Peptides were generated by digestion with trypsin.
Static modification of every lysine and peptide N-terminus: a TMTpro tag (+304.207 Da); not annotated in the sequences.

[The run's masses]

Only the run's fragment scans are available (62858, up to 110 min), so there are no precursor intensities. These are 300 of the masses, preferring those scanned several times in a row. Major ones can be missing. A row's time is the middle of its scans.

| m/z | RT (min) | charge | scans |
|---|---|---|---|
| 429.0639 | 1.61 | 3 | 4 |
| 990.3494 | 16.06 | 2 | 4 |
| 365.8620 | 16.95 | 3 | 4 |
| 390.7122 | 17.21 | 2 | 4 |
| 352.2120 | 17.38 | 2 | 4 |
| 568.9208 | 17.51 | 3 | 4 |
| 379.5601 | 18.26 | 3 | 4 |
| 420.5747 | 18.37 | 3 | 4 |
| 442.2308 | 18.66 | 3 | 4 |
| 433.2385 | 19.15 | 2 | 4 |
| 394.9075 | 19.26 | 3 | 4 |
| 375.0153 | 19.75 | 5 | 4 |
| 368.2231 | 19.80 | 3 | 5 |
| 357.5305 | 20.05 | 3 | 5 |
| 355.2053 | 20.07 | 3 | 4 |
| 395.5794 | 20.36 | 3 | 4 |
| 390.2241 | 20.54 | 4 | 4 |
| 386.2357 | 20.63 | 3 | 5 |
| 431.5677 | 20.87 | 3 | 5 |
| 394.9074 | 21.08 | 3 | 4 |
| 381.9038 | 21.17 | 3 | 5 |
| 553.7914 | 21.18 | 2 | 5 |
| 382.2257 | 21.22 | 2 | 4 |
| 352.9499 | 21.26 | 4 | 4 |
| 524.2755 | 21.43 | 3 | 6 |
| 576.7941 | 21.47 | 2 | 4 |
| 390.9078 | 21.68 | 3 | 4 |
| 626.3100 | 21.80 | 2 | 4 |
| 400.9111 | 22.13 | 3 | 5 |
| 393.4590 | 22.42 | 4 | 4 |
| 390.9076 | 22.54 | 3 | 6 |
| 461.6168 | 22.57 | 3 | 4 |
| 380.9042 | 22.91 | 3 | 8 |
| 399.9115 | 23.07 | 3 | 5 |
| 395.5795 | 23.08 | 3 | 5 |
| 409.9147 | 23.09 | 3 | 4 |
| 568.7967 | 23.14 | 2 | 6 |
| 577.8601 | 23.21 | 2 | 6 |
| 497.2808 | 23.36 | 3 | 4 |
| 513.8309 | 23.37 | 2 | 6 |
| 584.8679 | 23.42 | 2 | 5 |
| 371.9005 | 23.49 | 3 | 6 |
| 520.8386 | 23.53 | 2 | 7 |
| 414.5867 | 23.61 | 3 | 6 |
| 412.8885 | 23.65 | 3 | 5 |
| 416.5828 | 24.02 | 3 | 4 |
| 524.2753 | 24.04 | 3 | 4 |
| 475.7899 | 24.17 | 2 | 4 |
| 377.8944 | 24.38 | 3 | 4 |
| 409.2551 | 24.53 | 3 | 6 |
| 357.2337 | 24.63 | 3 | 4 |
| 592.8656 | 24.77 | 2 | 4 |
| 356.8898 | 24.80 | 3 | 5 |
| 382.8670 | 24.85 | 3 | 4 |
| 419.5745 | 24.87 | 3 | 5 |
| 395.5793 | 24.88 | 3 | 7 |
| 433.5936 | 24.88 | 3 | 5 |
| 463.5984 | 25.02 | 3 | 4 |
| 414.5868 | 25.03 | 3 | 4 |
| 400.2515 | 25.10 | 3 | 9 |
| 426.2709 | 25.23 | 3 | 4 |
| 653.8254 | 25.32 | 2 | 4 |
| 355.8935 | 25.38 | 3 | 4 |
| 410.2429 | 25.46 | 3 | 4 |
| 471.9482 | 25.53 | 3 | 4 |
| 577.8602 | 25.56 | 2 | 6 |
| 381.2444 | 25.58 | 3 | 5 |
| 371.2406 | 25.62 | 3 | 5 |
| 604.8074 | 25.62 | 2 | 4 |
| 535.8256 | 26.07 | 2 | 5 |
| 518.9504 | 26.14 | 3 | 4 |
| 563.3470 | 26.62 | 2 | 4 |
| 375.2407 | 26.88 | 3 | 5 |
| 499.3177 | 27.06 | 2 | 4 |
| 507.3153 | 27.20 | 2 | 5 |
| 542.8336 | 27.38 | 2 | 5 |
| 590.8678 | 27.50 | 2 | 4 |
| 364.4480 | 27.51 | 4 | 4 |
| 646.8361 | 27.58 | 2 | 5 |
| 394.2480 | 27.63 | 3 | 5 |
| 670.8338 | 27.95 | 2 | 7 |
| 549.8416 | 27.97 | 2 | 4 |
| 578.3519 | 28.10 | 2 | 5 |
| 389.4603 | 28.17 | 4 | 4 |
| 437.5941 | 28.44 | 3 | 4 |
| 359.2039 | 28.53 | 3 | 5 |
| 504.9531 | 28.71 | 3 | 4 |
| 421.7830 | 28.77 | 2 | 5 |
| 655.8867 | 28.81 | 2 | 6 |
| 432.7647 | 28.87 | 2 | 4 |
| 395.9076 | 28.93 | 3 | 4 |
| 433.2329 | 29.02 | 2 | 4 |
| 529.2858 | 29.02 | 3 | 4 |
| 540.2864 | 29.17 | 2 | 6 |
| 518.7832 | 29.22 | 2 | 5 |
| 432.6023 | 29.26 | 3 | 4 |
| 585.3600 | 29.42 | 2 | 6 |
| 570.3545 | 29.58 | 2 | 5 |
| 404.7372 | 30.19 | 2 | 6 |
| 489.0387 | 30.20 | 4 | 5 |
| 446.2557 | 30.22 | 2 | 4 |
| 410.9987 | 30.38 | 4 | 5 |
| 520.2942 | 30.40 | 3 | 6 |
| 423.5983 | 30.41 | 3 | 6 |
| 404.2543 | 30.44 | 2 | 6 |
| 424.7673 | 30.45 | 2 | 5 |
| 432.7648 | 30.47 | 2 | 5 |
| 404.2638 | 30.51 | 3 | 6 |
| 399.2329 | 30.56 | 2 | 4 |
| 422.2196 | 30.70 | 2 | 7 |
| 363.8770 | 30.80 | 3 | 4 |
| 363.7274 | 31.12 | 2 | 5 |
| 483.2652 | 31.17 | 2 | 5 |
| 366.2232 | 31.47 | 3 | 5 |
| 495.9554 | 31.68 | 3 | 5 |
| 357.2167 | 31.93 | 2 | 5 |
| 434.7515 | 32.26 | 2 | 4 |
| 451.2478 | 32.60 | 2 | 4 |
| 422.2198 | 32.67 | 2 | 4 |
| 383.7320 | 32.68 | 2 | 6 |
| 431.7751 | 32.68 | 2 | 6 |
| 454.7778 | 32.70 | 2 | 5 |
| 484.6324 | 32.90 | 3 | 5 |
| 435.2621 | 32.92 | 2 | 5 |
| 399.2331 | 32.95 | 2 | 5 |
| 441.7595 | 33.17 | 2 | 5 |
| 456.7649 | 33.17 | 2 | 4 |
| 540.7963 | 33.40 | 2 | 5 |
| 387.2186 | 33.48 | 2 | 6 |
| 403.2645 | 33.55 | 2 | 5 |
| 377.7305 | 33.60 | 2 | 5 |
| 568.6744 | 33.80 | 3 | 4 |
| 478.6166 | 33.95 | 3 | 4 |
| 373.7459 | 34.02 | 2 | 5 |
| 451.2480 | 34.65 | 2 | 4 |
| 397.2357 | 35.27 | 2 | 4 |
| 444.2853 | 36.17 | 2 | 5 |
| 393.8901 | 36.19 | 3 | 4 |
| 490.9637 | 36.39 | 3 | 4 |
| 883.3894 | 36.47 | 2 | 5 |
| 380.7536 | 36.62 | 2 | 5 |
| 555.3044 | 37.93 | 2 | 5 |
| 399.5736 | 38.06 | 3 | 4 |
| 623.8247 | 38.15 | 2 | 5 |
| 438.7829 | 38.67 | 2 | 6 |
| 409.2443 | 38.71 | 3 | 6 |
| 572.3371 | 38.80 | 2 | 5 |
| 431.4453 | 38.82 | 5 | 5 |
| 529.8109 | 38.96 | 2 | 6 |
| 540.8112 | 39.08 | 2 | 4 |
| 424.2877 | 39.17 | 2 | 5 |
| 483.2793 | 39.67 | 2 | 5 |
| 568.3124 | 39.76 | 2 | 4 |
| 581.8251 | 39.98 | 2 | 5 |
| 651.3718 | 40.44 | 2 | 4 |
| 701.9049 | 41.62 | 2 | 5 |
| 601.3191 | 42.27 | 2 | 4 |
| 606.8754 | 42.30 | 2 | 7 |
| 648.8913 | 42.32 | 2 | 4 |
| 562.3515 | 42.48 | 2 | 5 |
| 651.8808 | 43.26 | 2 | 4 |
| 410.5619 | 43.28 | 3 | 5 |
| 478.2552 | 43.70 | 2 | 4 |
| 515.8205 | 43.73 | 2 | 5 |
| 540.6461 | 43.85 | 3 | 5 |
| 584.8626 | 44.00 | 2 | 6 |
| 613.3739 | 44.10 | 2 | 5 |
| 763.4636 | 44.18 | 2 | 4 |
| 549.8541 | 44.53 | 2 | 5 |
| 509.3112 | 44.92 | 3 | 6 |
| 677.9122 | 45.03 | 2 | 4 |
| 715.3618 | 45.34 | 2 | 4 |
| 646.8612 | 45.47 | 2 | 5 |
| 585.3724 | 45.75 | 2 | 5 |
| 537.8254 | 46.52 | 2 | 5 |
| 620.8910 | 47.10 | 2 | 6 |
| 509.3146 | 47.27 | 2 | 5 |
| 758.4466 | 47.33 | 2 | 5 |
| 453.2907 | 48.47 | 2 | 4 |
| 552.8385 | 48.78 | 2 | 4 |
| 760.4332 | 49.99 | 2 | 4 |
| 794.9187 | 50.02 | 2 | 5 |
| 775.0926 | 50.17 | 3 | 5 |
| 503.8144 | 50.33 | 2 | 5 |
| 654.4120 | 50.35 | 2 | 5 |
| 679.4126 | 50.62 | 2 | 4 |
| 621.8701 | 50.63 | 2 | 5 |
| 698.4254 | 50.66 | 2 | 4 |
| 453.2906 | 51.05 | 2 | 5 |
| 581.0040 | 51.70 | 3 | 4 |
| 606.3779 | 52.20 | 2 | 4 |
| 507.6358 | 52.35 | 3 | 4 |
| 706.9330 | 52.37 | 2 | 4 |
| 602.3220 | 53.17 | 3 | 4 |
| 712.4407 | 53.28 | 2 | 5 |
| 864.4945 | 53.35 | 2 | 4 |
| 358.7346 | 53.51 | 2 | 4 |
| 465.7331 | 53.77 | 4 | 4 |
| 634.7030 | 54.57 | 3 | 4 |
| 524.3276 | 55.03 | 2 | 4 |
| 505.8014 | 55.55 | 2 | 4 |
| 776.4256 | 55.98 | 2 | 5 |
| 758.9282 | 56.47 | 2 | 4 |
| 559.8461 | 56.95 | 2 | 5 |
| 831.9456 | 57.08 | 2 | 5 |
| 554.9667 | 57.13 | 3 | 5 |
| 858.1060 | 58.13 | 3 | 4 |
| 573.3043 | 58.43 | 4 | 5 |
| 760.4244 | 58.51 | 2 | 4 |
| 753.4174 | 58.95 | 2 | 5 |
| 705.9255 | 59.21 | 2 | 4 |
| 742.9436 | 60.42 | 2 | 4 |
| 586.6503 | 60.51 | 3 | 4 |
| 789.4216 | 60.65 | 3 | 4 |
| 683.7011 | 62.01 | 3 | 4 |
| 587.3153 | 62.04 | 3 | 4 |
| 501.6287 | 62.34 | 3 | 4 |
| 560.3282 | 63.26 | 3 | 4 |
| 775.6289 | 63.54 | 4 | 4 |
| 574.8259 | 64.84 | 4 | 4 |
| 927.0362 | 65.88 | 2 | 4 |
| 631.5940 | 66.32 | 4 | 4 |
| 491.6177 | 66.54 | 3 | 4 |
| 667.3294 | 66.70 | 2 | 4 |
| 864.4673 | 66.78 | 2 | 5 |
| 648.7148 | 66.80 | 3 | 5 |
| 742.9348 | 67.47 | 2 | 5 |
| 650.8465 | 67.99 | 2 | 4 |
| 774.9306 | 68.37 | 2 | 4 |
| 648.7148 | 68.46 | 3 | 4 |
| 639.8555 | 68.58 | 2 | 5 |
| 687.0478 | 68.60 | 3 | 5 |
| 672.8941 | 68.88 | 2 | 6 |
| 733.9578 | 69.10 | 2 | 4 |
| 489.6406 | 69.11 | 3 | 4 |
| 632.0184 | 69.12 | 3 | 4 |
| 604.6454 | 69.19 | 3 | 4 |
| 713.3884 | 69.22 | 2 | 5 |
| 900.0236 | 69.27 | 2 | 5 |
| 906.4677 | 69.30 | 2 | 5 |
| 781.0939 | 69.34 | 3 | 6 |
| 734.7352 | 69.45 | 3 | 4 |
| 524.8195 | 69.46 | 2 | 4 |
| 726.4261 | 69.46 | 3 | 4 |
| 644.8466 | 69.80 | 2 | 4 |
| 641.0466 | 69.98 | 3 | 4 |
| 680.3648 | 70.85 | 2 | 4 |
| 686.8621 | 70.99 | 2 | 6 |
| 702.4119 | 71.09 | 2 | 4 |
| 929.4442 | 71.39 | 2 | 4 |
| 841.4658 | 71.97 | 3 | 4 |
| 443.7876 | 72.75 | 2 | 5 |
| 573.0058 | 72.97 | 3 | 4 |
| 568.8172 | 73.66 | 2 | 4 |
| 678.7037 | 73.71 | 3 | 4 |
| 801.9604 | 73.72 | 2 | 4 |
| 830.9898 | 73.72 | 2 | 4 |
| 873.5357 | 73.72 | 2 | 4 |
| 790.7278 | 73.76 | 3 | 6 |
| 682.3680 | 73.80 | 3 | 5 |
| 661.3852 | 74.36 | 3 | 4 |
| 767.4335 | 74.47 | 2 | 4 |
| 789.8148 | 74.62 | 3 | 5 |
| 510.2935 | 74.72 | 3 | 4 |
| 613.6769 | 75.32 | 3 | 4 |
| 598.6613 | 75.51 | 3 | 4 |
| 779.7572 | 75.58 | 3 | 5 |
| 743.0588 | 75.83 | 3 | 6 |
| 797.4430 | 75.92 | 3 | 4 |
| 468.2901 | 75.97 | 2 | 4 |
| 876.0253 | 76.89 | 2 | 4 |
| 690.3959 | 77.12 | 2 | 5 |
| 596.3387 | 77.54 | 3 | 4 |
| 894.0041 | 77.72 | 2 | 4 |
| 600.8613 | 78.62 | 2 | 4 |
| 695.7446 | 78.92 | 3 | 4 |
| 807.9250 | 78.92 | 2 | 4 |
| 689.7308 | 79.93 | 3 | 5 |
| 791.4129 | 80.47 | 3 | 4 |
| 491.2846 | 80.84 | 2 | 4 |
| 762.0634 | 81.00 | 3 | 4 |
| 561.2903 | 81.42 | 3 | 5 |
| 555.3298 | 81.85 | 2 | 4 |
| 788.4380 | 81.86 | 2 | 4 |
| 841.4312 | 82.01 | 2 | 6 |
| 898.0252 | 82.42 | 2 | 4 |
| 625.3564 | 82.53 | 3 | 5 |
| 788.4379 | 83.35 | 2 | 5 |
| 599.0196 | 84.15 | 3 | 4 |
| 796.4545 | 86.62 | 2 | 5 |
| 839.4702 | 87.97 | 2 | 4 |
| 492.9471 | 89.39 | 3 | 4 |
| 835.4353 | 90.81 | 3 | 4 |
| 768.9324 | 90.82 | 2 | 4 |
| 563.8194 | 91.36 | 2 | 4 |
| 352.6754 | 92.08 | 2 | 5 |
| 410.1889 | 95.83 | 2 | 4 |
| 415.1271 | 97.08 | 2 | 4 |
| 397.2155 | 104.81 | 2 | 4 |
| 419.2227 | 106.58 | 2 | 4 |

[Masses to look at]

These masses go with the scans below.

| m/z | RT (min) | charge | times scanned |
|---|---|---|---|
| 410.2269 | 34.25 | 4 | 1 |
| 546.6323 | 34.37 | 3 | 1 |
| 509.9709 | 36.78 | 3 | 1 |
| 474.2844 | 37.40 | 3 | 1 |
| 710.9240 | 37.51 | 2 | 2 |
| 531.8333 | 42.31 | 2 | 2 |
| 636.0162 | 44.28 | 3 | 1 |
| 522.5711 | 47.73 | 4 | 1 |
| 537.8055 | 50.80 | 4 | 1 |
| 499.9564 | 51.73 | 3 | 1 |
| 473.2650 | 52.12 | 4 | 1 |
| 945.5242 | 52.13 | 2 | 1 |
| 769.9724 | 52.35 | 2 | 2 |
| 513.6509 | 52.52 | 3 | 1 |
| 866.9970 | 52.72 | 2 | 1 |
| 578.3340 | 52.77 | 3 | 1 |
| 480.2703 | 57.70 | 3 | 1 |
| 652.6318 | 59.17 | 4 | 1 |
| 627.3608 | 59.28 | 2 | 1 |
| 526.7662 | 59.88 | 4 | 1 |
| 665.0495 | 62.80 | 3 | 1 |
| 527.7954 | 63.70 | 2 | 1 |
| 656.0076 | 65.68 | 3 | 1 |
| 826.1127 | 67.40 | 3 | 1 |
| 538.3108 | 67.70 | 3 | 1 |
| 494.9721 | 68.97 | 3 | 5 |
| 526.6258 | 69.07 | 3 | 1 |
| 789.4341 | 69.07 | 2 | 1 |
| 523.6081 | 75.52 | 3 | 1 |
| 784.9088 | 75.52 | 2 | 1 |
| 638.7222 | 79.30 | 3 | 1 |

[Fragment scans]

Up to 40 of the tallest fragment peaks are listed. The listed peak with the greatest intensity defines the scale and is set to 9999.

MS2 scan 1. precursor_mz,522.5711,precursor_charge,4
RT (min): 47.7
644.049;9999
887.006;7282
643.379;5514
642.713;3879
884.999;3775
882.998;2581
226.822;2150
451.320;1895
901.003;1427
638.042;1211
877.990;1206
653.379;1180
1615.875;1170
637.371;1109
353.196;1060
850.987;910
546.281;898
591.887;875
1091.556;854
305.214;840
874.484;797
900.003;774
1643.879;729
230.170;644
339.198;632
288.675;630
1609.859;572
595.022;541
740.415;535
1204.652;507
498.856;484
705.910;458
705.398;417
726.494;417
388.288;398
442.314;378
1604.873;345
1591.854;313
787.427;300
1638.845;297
Identified fragments: y1 451.320, y2^2 442.314, y3^2 498.856, y5^2 591.887, b2^2 288.675, b3^2 353.196, b7 1091.556, b7^2 546.281, b8 1204.652, b4-NH3 787.427, tag ion 305.214
Likeliest peptide: RDEVTGELKK 0.90

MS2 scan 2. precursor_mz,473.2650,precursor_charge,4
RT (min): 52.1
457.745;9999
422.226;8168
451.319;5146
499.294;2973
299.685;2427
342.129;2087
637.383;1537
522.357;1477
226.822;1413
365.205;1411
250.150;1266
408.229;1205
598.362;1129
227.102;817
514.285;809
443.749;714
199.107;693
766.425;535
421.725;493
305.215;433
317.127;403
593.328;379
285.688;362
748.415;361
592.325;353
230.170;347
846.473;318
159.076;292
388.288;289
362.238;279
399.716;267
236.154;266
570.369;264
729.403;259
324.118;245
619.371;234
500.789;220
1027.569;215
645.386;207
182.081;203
Identified fragments: y1 451.319, y2 522.357, y3 637.383, y4 766.425, b1 362.238, b2 499.294, b2^2 250.150, b3 598.362, b3^2 299.685, b4 729.403, b4^2 365.205, b5^2 422.226, b6^2 457.745, b7 1027.569, b7^2 514.285, y3-H2O 619.371, y4-H2O 748.415, a3 570.369, int. PE-CO 199.107, int. PE 227.102, int. MNA 317.127, int. PED-H2O 324.118, int. PED 342.129, tag ion 305.215
Likeliest peptide: GHVMNALPEDAK 0.99

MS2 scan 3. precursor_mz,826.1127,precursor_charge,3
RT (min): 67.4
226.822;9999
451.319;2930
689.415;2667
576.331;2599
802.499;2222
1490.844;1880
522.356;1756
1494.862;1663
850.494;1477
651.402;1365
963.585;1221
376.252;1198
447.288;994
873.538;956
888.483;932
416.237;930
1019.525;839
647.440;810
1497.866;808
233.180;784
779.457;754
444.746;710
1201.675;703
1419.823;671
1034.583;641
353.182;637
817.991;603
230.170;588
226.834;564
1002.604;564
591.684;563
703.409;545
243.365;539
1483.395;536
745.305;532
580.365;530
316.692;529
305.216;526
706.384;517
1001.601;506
Identified fragments: b1 376.252, b2 447.288, b3 576.331, b4 689.415, b5 802.499, b6 873.538, b7 1001.601, b9 1201.675, tag ion 305.216, b7 M+1 1002.604
Likeliest peptide: AAEIIAQAEKMQM[Oxidation]NFR selected as M+1 0.25; or AAEIIAQAEKM[Oxidation]QMN[Deamidated]FR 0.25; or AAEIIAQAEKM[Oxidation]QMNFR selected as M+1 0.25; or AAEIIAQAEKM[Oxidation]Q[Deamidated]MNFR 0.15

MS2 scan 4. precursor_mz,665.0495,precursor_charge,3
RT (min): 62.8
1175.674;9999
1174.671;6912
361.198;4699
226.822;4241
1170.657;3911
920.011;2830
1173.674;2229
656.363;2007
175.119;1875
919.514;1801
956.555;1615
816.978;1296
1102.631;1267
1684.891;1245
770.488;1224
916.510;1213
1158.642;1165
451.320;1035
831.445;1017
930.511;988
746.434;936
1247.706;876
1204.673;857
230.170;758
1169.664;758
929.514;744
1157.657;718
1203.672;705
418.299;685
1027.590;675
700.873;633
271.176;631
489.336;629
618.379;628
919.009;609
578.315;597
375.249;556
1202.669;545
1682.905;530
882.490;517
Identified fragments: y1 175.119, y2 361.198, y7 1247.706, b1 418.299, b2 489.336, b3 618.379, b4 746.434, b9^2 816.978
Likeliest peptide: LAEQPIEKDWR 0.99

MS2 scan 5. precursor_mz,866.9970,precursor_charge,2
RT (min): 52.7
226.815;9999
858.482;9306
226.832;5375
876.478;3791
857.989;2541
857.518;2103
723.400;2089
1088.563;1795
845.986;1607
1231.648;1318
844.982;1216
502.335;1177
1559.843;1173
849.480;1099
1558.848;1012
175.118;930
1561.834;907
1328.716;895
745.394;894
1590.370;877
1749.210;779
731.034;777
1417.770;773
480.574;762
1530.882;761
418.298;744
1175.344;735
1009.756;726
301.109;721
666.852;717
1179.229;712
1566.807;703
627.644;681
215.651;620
Identified fragments: y1 175.118, y4 502.335, y8 876.478, y10 1088.563, b1 418.298, b5 857.518, b9 1231.648, b10^2 666.852, b11^2 723.400, b12 1558.848, a12 1530.882, parent-H2O^2 857.989, parent-NH3^2 858.482, b12 M+1 1559.843
Likeliest peptide: IARPDASSETLIR 0.99

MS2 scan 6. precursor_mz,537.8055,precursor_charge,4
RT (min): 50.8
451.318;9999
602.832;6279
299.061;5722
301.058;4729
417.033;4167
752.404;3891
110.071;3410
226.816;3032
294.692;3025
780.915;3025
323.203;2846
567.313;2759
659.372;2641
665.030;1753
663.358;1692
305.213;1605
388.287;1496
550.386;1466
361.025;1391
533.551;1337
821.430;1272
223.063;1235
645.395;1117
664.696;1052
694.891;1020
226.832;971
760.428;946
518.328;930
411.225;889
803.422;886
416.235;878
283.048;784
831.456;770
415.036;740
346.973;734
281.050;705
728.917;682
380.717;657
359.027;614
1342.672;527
Identified fragments: y1 451.318, y2^2 294.692, y3 645.395, y3^2 323.203, y4 760.428, y4^2 380.717, y5 831.456, y5^2 416.235, b5^2 411.225, b8^2 567.313, b9^2 602.832, b10^2 659.372, b11^2 694.891, b12^2 752.404, b13^2 780.915, b5-H2O 803.422, parent-NH3^4 533.551, Imm-H 110.071, tag ion 305.213
Likeliest peptide: STGRDQLAAIADGHK 0.99

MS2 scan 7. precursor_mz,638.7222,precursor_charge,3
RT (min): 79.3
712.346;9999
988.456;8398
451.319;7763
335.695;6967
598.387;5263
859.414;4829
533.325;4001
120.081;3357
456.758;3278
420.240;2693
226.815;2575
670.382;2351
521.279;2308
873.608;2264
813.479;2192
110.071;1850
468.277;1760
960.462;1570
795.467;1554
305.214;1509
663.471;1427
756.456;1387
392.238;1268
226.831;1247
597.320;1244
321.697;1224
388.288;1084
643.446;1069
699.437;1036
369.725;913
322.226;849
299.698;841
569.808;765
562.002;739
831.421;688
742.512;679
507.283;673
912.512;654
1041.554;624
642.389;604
Identified fragments: y3 663.471, y5 873.608, b1 420.240, b2 533.325, b3 670.382, b3^2 335.695, b4^2 392.238, b5 912.512, b5^2 456.758, b6 1041.554, b6^2 521.279, b7^2 569.808, a3 642.389, int. PIK 643.446, int. PIKV 742.512, Imm-H 110.071, tag ion 305.214
Likeliest peptide: DIHLEEPIKVL 0.99

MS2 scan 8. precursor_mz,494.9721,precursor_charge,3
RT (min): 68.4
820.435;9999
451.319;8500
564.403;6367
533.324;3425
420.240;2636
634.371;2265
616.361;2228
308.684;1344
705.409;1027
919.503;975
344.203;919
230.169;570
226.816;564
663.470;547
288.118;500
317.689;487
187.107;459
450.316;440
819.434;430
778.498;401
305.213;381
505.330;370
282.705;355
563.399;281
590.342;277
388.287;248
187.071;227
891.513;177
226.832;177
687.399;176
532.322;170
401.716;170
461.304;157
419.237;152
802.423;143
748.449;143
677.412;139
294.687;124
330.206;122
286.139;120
Identified fragments: y1 451.319, y2 564.403, y2^2 282.705, y3 663.470, y4 778.498, b1 420.240, b2 533.324, b3 634.371, b4 705.409, b5 820.435, b6 919.503, b3-H2O 616.361, b4-H2O 687.399, b5-H2O 802.423, a2 505.330, a4 677.412, a6 891.513, int. AD 187.071, int. ADV 286.139, int. TAD 288.118, tag ion 305.213
Likeliest peptide: DITADVLK 0.99

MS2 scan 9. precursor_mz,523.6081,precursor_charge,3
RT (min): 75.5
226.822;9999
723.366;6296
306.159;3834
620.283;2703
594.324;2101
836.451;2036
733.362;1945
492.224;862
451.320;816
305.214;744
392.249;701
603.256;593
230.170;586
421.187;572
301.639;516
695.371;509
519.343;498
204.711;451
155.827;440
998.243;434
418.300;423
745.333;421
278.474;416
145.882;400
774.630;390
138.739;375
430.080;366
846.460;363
Identified fragments: y2 306.159, y3 421.187, y4 492.224, y5 620.283, y6 733.362, b1 392.249, b3 594.324, b4 723.366, b5 836.451, y5-NH3 603.256, y5-H2O^2 301.639, a4 695.371, tag ion 305.214
Likeliest peptide: SMAEIIQADMR 0.99

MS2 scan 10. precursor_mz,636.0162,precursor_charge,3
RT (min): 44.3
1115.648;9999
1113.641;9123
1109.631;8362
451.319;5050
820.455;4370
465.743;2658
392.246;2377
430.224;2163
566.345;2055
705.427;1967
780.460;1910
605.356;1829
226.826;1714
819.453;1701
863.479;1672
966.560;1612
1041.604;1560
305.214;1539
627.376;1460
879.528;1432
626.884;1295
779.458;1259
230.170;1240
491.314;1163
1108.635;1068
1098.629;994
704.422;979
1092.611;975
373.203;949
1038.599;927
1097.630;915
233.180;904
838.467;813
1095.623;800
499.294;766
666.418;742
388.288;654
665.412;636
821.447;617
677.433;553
Compared with scan 2, the neutral mass is about 16.00 Da heavier. Recurring here: that scan's b2 and y1. Moved by the same mass, divided by the ion's charge: that scan's b4^2 to 373.203, b5^2 to 430.224, b6^2 to 465.743.
Identified fragments: y1 451.319, y5 863.479, b2 499.294, b4^2 373.203, b5^2 430.224, b6^2 465.743, tag ion 305.214
Likeliest peptide: GHVM[Oxidation]NALPEDAK 0.95

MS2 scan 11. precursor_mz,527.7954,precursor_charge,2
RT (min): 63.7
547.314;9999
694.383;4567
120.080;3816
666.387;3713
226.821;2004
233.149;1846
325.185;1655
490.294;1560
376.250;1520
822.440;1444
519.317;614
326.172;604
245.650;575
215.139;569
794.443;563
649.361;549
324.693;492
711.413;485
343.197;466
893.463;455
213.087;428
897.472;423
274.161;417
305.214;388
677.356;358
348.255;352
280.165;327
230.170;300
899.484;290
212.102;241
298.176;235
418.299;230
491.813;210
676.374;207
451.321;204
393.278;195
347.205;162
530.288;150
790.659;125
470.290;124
Identified fragments: y2 233.149, b1 376.250, b2 490.294, b3 547.314, b4 694.383, b5 822.440, y2-H2O 215.139, y3-H2O 343.197, b3-NH3 530.288, b4-H2O 676.374, b4-NH3 677.356, a1 348.255, a3 519.317, a4 666.387, a5 794.443, Imm-F 120.080, tag ion 305.214
Likeliest peptide: ANGFQTL 0.95

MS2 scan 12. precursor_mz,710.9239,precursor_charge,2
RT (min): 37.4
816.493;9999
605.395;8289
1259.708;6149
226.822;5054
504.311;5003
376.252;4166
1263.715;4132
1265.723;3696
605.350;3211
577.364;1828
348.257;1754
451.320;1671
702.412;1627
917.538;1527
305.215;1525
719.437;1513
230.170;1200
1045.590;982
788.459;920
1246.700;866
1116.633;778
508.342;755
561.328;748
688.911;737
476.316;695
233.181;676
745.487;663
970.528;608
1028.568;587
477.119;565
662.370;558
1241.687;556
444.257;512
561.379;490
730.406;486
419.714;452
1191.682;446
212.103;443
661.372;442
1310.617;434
Identified fragments: y1 451.320, y2 508.342, y3 605.395, y4 719.437, y5 816.493, y6 917.538, y7 1045.590, b1 376.252, b2 504.311, b4 702.412, b7 970.528, y7-NH3 1028.568, a1 348.257, a2 476.316, a3 577.364, int. PN 212.103, tag ion 305.215
Likeliest peptide: AQTPNPGK 0.99

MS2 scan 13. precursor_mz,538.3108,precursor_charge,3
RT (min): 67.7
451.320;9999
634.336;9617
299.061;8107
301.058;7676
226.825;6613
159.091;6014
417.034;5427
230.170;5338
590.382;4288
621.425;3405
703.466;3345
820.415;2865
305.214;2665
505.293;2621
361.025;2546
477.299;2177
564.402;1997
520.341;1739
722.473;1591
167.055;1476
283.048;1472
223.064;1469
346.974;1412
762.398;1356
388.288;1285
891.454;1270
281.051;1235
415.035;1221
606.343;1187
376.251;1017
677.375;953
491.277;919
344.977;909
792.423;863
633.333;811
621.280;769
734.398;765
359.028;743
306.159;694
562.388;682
Identified fragments: y1 451.320, y2 564.402, y3 621.425, y4 722.473, b1 376.251, b2 505.293, b3 634.336, b4 820.415, b5 891.454, a2 477.299, a3 606.343, a4 792.423, Imm-W 159.091, tag ion 305.214
Likeliest peptide: AEQ[Deamidated]WATGLK 0.99

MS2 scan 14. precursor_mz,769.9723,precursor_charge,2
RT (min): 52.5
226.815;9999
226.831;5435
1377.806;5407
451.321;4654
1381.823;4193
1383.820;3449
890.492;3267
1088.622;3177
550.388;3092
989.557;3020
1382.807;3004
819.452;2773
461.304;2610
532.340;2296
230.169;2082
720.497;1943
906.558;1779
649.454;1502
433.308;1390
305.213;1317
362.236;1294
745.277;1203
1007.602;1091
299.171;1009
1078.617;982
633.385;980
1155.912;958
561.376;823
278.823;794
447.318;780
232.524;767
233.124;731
Identified fragments: y1 451.321, y2 550.388, y3 649.454, y4 720.497, y6 906.558, y7 1007.602, b1 362.236, b2 461.304, b3 532.340, b4 633.385, b6 819.452, b7 890.492, b8 989.557, b9 1088.622, a2 433.308, tag ion 305.213
Likeliest peptide: GVATGEAVVK 0.99

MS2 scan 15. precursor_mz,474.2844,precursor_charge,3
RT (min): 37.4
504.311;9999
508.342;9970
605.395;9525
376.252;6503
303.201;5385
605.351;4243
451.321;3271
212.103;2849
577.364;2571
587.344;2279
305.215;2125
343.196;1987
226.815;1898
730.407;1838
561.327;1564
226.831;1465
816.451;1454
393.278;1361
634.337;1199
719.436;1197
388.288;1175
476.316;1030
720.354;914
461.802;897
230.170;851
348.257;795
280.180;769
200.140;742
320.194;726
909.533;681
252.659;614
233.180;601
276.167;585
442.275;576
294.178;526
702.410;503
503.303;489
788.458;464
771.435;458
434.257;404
Same neutral mass as scan 12, in a different charge state and at about the same time. The peaks in common include that scan's b1, b2, b4, y1, y2, y3 and y4.
Identified fragments: y1 451.321, y2 508.342, y3 605.395, y3^2 303.201, y4 719.436, b1 376.252, b2 504.311, b4 702.410, b5 816.451, b3-H2O 587.344, a1 348.257, a2 476.316, a3 577.364, a5 788.458, int. PN 212.103, tag ion 305.215
Likeliest peptide: AQTPNPGK 0.99

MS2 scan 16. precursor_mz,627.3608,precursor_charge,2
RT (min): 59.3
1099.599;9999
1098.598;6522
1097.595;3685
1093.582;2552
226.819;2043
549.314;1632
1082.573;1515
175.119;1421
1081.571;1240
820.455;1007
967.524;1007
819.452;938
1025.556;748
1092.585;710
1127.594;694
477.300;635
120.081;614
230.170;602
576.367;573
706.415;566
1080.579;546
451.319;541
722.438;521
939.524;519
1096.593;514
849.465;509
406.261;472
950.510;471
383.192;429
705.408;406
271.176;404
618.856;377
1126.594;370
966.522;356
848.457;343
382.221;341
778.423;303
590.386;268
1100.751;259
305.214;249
Identified fragments: y1 175.119, y5 549.314, y8 848.457, b1 406.261, b2 477.300, b3 576.367, b4 705.408, b6 819.452, b7 966.522, y2-NH3 271.176, Imm-F 120.081, tag ion 305.214
Likeliest peptide: TAVEGGFLR 0.99

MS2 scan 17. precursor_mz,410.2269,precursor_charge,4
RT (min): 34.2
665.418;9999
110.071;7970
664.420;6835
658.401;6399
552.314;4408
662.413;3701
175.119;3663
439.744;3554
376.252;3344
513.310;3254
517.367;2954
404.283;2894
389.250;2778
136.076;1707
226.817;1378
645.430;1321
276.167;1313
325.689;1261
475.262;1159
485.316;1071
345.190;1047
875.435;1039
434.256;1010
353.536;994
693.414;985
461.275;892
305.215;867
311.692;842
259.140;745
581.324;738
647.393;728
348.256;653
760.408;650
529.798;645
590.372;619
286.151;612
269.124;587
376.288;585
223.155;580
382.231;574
Identified fragments: y1 175.119, y2 276.167, y3 389.250, y4 552.314, y5^2 345.190, y6 760.408, y7 875.435, b1 376.252, b2 513.310, b3^2 325.689, b4^2 382.231, b5^2 439.744, b6^2 475.262, y2-NH3 259.140, a1 348.256, a2 485.316, Imm-H 110.071, Imm-Y 136.076, tag ion 305.215
Likeliest peptide: AHHLDAHYITR 0.99

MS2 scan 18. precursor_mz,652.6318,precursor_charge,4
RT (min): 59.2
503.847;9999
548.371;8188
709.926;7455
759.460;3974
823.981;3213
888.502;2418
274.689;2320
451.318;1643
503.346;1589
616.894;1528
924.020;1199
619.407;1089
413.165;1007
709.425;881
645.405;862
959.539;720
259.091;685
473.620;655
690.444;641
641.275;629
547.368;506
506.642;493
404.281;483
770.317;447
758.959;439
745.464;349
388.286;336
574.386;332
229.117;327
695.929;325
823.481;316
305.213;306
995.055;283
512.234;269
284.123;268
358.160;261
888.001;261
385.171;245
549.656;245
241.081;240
Identified fragments: y1 451.318, y2 548.371, y2^2 274.689, y3 619.407, y4 690.444, b1 404.281, b2 503.346, b3 574.386, b4^2 503.847, b6^2 616.894, b7^2 645.405, b8^2 709.926, b9^2 759.460, b10^2 823.981, b11^2 888.502, b12^2 924.020, b13^2 959.539, b14^2 995.055, int. EV 229.117, int. EE-H2O 241.081, int. EE 259.091, int. PEG 284.123, int. EVE 358.160, int. PEGE 413.165, int. PEGEV 512.234, int. PEGEVE 641.275, tag ion 305.213
Likeliest peptide: VVAKPEGEVEEAAAAPK 0.99

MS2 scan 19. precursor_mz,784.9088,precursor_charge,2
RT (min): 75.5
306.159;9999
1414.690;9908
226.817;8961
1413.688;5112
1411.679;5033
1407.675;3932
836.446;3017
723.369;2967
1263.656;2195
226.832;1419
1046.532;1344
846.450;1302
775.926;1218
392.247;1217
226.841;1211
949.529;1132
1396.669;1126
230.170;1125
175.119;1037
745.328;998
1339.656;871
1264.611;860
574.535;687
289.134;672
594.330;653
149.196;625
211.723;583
The same neutral mass as scan 9, in a different charge state and at about the same time. Shared peaks include that scan's b1, b3, b4, b5 and y2.
Identified fragments: y1 175.119, y2 306.159, y7 846.450, y9 1046.532, b1 392.247, b3 594.330, b4 723.369, b5 836.446, b6 949.529, b9 1263.656, y2-NH3 289.134
Likeliest peptide: SMAEIIQADMR 0.99

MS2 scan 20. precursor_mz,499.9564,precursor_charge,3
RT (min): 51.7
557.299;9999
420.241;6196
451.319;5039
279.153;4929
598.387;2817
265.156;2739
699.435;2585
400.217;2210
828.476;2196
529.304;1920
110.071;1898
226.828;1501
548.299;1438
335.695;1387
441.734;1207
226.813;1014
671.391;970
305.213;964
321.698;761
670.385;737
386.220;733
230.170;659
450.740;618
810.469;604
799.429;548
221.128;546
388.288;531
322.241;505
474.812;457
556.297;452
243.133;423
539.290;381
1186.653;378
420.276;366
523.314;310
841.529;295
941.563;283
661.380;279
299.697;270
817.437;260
Identified fragments: y1 451.319, y2 598.387, y2^2 299.697, y3 699.435, y4 828.476, y5 941.563, b1 420.241, b2 557.299, b2^2 279.153, b3 670.385, b3^2 335.695, b4 799.429, b4^2 400.217, b5^2 450.740, y4-H2O 810.469, b2-H2O 539.290, b5-H2O^2 441.734, a2 529.304, int. LE 243.133, Imm-H 110.071, tag ion 305.213
Likeliest peptide: DHLETFK 0.99

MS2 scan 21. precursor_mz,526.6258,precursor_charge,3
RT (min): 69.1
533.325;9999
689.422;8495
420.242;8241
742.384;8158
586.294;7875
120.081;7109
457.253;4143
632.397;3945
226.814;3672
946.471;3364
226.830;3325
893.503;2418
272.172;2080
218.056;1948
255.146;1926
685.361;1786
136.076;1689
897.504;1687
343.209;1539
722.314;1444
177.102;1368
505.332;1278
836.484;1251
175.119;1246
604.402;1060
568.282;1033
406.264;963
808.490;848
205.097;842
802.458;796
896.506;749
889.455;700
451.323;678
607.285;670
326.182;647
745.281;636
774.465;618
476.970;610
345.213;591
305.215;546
Identified fragments: y1 175.119, y2 272.172, y3 343.209, y4 457.253, y5 586.294, y6 685.361, y7 742.384, y8 889.455, y9 946.471, b1 420.242, b2 533.325, b3 632.397, b4 689.422, b5 836.484, b6 893.503, y2-NH3 255.146, y3-NH3 326.182, y5-H2O 568.282, a2 505.332, a3 604.402, a5 808.490, int. GF-CO 177.102, int. GF 205.097, Imm-F 120.081, tag ion 305.215
Likeliest peptide: DLVGFGVENAPR 0.99

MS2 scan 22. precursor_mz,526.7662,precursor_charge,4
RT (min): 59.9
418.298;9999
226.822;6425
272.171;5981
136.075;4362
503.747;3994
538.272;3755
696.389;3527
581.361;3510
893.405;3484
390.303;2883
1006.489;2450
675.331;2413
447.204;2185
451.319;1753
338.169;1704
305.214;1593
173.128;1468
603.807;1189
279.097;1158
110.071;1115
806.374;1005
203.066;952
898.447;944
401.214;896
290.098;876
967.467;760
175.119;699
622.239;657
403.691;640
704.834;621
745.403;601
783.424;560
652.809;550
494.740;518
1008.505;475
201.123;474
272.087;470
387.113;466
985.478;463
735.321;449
Identified fragments: y1 175.119, y2 272.171, y3 401.214, y4 538.272, y5 675.331, y5^2 338.169, y6 806.374, y6^2 403.691, y7 893.405, y7^2 447.204, y8 1006.489, y8^2 503.747, y10^2 603.807, y12^2 704.834, b1 418.298, b2 581.361, b3 696.389, b4 783.424, b5 898.447, b6 985.478, y8-H2O^2 494.740, y11-NH3^2 652.809, b6-H2O 967.467, a1 390.303, int. SI-CO 173.128, int. SI 201.123, int. DS 203.066, int. SDS-H2O 272.087, int. YD 279.097, int. SDS 290.098, Imm-H 110.071, Imm-Y 136.075, tag ion 305.214
Likeliest peptide: IYDSDSILSMHHEPR 0.99

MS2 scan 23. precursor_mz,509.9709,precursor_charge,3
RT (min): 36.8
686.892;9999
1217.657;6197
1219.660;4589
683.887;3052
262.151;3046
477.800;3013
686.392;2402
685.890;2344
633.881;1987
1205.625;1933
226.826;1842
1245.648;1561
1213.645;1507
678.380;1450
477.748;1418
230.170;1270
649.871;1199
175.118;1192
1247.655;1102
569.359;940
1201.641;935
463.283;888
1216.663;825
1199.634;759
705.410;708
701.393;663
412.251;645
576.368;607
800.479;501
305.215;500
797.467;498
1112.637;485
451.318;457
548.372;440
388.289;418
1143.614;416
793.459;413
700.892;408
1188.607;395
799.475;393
Identified fragments: y1 175.118, y2 262.151, y4^2 412.251, b2 463.283, b3 576.368, b4 705.410, b5^2 569.359, b6^2 633.881, a3 548.372, tag ion 305.215
Likeliest peptide: GTLEKESR 0.99

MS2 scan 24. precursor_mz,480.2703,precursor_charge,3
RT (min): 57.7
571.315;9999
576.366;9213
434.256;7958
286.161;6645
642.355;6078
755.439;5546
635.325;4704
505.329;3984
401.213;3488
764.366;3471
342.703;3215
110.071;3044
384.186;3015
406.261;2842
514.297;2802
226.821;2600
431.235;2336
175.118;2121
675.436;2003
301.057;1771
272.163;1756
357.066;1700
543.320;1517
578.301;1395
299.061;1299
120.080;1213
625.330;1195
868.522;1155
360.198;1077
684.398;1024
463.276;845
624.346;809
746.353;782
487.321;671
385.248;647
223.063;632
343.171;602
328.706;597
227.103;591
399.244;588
Identified fragments: y1 175.118, y3 360.198, y4 431.235, y5 578.301, y6 635.325, y7 764.366, b1 406.261, b2 505.329, b3 576.366, b4 675.436, y3-NH3 343.171, y7-H2O 746.353, b2-H2O 487.321, Imm-F 120.080
Likeliest peptide: TVAVEGFANAR 0.99
Looks chimeric with: EHLLQLPER (3+), giving y3 401.213, y4 514.297, b2 571.315, y5 642.355, b3 684.398, y6 755.439, y7 868.522

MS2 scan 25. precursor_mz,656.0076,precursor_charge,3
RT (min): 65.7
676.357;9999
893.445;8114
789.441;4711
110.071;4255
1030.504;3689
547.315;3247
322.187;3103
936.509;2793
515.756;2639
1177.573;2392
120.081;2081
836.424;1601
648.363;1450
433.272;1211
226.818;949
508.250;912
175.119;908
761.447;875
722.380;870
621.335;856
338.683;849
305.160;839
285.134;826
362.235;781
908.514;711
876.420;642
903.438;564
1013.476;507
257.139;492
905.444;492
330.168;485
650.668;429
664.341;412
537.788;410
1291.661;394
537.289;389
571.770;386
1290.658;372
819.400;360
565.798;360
Identified fragments: y1 175.119, y2 322.187, y4 508.250, y5 621.335, y6 722.380, y7 836.424, y8 893.445, y9 1030.504, y9^2 515.756, y10 1177.573, y11 1290.658, b1 362.235, b2 433.272, b3 547.315, b4 676.357, b5 789.441, b6 936.509, b7^2 537.289, b8^2 565.798, y2-NH3 305.160, y7-NH3 819.400, y8-NH3 876.420, y9-NH3 1013.476, b10-H2O^2 664.341, a4 648.363, a5 761.447, a6 908.514, int. FH-CO 257.139, int. FH 285.134, Imm-H 110.071, Imm-F 120.081, b7^2 M+1 537.788, y11 M+1 1291.661
Likeliest peptide: GANEIFHGNTLGEFR 0.99

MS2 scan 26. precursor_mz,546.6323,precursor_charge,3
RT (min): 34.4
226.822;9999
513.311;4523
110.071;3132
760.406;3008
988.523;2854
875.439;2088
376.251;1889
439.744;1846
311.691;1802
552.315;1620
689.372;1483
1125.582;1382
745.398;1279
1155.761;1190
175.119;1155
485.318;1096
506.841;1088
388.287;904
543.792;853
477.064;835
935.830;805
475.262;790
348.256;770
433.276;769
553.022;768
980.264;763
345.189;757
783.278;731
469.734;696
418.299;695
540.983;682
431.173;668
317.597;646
Same neutral mass as scan 17, at another charge and at about the same time. The peaks in common include that scan's b2, b5^2, b6^2, y1, y4, y5^2, y6 and y7.
Identified fragments: y1 175.119, y4 552.315, y5 689.372, y5^2 345.189, y6 760.406, y7 875.439, y8 988.523, y9 1125.582, b1 376.251, b2 513.311, b5^2 439.744, b6^2 475.262, b7^2 543.792, a1 348.256, a2 485.318, Imm-H 110.071
Likeliest peptide: AHHLDAHYITR 0.99

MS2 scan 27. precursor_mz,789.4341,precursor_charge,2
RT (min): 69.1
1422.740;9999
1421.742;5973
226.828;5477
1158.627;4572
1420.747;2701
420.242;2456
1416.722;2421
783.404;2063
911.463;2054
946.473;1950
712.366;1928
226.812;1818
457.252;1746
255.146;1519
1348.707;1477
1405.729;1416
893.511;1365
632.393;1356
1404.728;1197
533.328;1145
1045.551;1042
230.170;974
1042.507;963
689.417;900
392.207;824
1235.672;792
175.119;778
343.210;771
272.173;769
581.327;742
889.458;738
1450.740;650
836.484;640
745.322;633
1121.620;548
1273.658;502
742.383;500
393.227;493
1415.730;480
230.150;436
Same neutral mass as scan 21, in a different charge state and at about the same time. Shared peaks include that scan's b6, y1, y2, y3, y4, y7, y8 and y9.
Identified fragments: y1 175.119, y2 272.173, y3 343.210, y4 457.252, y7 742.383, y8 889.458, y9 946.473, y10 1045.551, y11 1158.627, b1 420.242, b2 533.328, b3 632.393, b4 689.417, b5 836.484, b6 893.511, b8 1121.620, b9 1235.672, y2-NH3 255.146
Likeliest peptide: DLVGFGVENAPR 0.99
Looks chimeric with: FEMAQMTGSTGD (2+), giving b2 581.327, b3 712.366, b4 783.404, b5 911.463, b6 1042.507

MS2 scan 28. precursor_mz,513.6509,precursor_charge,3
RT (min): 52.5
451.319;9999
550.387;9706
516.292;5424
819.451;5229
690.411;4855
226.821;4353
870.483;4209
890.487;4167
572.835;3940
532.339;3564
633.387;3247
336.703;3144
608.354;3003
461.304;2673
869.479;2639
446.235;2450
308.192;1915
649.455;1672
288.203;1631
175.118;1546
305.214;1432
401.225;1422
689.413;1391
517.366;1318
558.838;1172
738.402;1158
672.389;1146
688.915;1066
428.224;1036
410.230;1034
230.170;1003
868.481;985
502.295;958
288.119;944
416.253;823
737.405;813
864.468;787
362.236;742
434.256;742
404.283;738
Same neutral mass as scan 14, at another charge and at about the same time. The peaks in common include scan 14's b2, b3, b4, b6, b7, y1, y2 and y3.
Identified fragments: y1 451.319, y2 550.387, y3 649.455, b1 362.236, b2 461.304, b3 532.339, b4 633.387, b5 690.411, b6 819.451, b7 890.487, int. TGE 288.119, tag ion 305.214
Likeliest peptide: GVATGEAVVK 0.99

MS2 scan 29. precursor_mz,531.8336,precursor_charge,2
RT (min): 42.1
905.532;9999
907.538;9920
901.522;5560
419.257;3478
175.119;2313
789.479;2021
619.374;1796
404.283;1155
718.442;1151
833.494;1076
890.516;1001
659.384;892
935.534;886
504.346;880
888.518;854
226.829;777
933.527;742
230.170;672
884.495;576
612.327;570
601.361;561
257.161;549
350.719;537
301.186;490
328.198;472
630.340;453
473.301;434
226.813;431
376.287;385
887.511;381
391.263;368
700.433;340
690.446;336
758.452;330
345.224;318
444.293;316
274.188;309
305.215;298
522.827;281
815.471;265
Identified fragments: y1 175.119, y2 274.188, y3 345.224, y4 444.293, y6 659.384, b1 404.283, b3 619.374, b4 718.442, b5 789.479, y2-NH3 257.161, y3-NH3 328.198, b3-H2O 601.361, b4-H2O 700.433, a1 376.287, a2 504.346, a4 690.446, parent-H2O^2 522.827, tag ion 305.215
Likeliest peptide: VQSVAVR 0.99

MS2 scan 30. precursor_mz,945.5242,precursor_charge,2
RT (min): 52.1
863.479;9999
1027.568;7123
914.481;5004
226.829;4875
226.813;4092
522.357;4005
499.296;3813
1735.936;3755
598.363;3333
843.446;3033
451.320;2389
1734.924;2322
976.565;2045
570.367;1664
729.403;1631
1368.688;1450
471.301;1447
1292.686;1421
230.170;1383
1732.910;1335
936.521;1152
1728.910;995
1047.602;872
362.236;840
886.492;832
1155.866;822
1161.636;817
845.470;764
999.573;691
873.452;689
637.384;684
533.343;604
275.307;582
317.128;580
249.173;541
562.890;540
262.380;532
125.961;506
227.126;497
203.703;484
Same neutral mass as scan 2, at another charge and at about the same time. The peaks in common include scan 2's b1, b2, b3, b4, b7, y1, y2 and y3.
Identified fragments: y1 451.320, y2 522.357, y3 637.384, y5 863.479, y6 976.565, y7 1047.602, y8 1161.636, y9 1292.686, b1 362.236, b2 499.296, b3 598.363, b4 729.403, b5 843.446, b6 914.481, b7 1027.568, b10 1368.688, y5-H2O 845.470, a2 471.301, a3 570.367, a6 886.492, a7 999.573, parent-H2O^2 936.521, int. MNA 317.128
Likeliest peptide: GHVMNALPEDAK 0.99

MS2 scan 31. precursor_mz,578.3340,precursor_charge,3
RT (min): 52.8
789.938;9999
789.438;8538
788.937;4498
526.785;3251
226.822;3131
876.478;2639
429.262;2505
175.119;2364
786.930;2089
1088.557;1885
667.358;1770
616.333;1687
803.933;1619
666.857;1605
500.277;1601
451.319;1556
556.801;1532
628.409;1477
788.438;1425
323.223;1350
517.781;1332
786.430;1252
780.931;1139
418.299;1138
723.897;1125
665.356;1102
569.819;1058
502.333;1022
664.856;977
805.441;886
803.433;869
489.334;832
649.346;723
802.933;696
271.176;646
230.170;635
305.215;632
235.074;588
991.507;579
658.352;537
Same neutral mass as scan 5, in a different charge state and at about the same time. The peaks in common include scan 5's b1, b10^2, y1, y4, y8 and y10.
Identified fragments: y1 175.119, y4 502.333, y7 805.441, y8 876.478, y9 991.507, y10 1088.557, y12^2 658.352, b1 418.299, b2 489.334, b3^2 323.223, b5^2 429.262, b9^2 616.333, b10^2 666.857, y2-NH3 271.176, y12-H2O^2 649.346, b3-NH3 628.409, tag ion 305.215, b10^2 M+1 667.358
Likeliest peptide: IARPDASSETLIR 0.99

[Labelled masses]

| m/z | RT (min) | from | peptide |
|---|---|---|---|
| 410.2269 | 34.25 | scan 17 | AHHLDAHYITR |
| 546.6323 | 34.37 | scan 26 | AHHLDAHYITR |
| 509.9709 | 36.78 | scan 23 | GTLEKESR |
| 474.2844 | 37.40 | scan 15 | AQTPNPGK |
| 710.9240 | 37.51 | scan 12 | AQTPNPGK |
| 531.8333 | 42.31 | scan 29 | VQSVAVR |
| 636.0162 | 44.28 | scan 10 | GHVM[Oxidation]NALPEDAK |
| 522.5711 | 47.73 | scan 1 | RDEVTGELKK |
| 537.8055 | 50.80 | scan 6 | STGRDQLAAIADGHK |
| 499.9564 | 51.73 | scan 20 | DHLETFK |
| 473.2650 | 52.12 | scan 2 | GHVMNALPEDAK |
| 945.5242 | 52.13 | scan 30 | GHVMNALPEDAK |
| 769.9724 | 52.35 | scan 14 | GVATGEAVVK |
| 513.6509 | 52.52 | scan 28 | GVATGEAVVK |
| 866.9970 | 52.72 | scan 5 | IARPDASSETLIR |
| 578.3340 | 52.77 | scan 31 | IARPDASSETLIR |
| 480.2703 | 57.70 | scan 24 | TVAVEGFANAR |
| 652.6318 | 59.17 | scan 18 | VVAKPEGEVEEAAAAPK |
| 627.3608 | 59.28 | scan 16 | TAVEGGFLR |
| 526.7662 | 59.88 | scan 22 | IYDSDSILSMHHEPR |
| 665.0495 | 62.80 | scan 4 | LAEQPIEKDWR |
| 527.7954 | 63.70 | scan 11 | ANGFQTL |
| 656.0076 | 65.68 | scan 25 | GANEIFHGNTLGEFR |
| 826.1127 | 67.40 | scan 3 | AAEIIAQAEKMQM[Oxidation]NFR selected as M+1 (modification uncertain) |
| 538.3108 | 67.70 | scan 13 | AEQ[Deamidated]WATGLK |
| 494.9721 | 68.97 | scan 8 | DITADVLK |
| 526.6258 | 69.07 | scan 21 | DLVGFGVENAPR |
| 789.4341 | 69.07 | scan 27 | DLVGFGVENAPR |
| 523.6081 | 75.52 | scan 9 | SMAEIIQADMR |
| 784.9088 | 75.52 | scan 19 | SMAEIIQADMR |
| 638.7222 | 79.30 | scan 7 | DIHLEEPIKVL |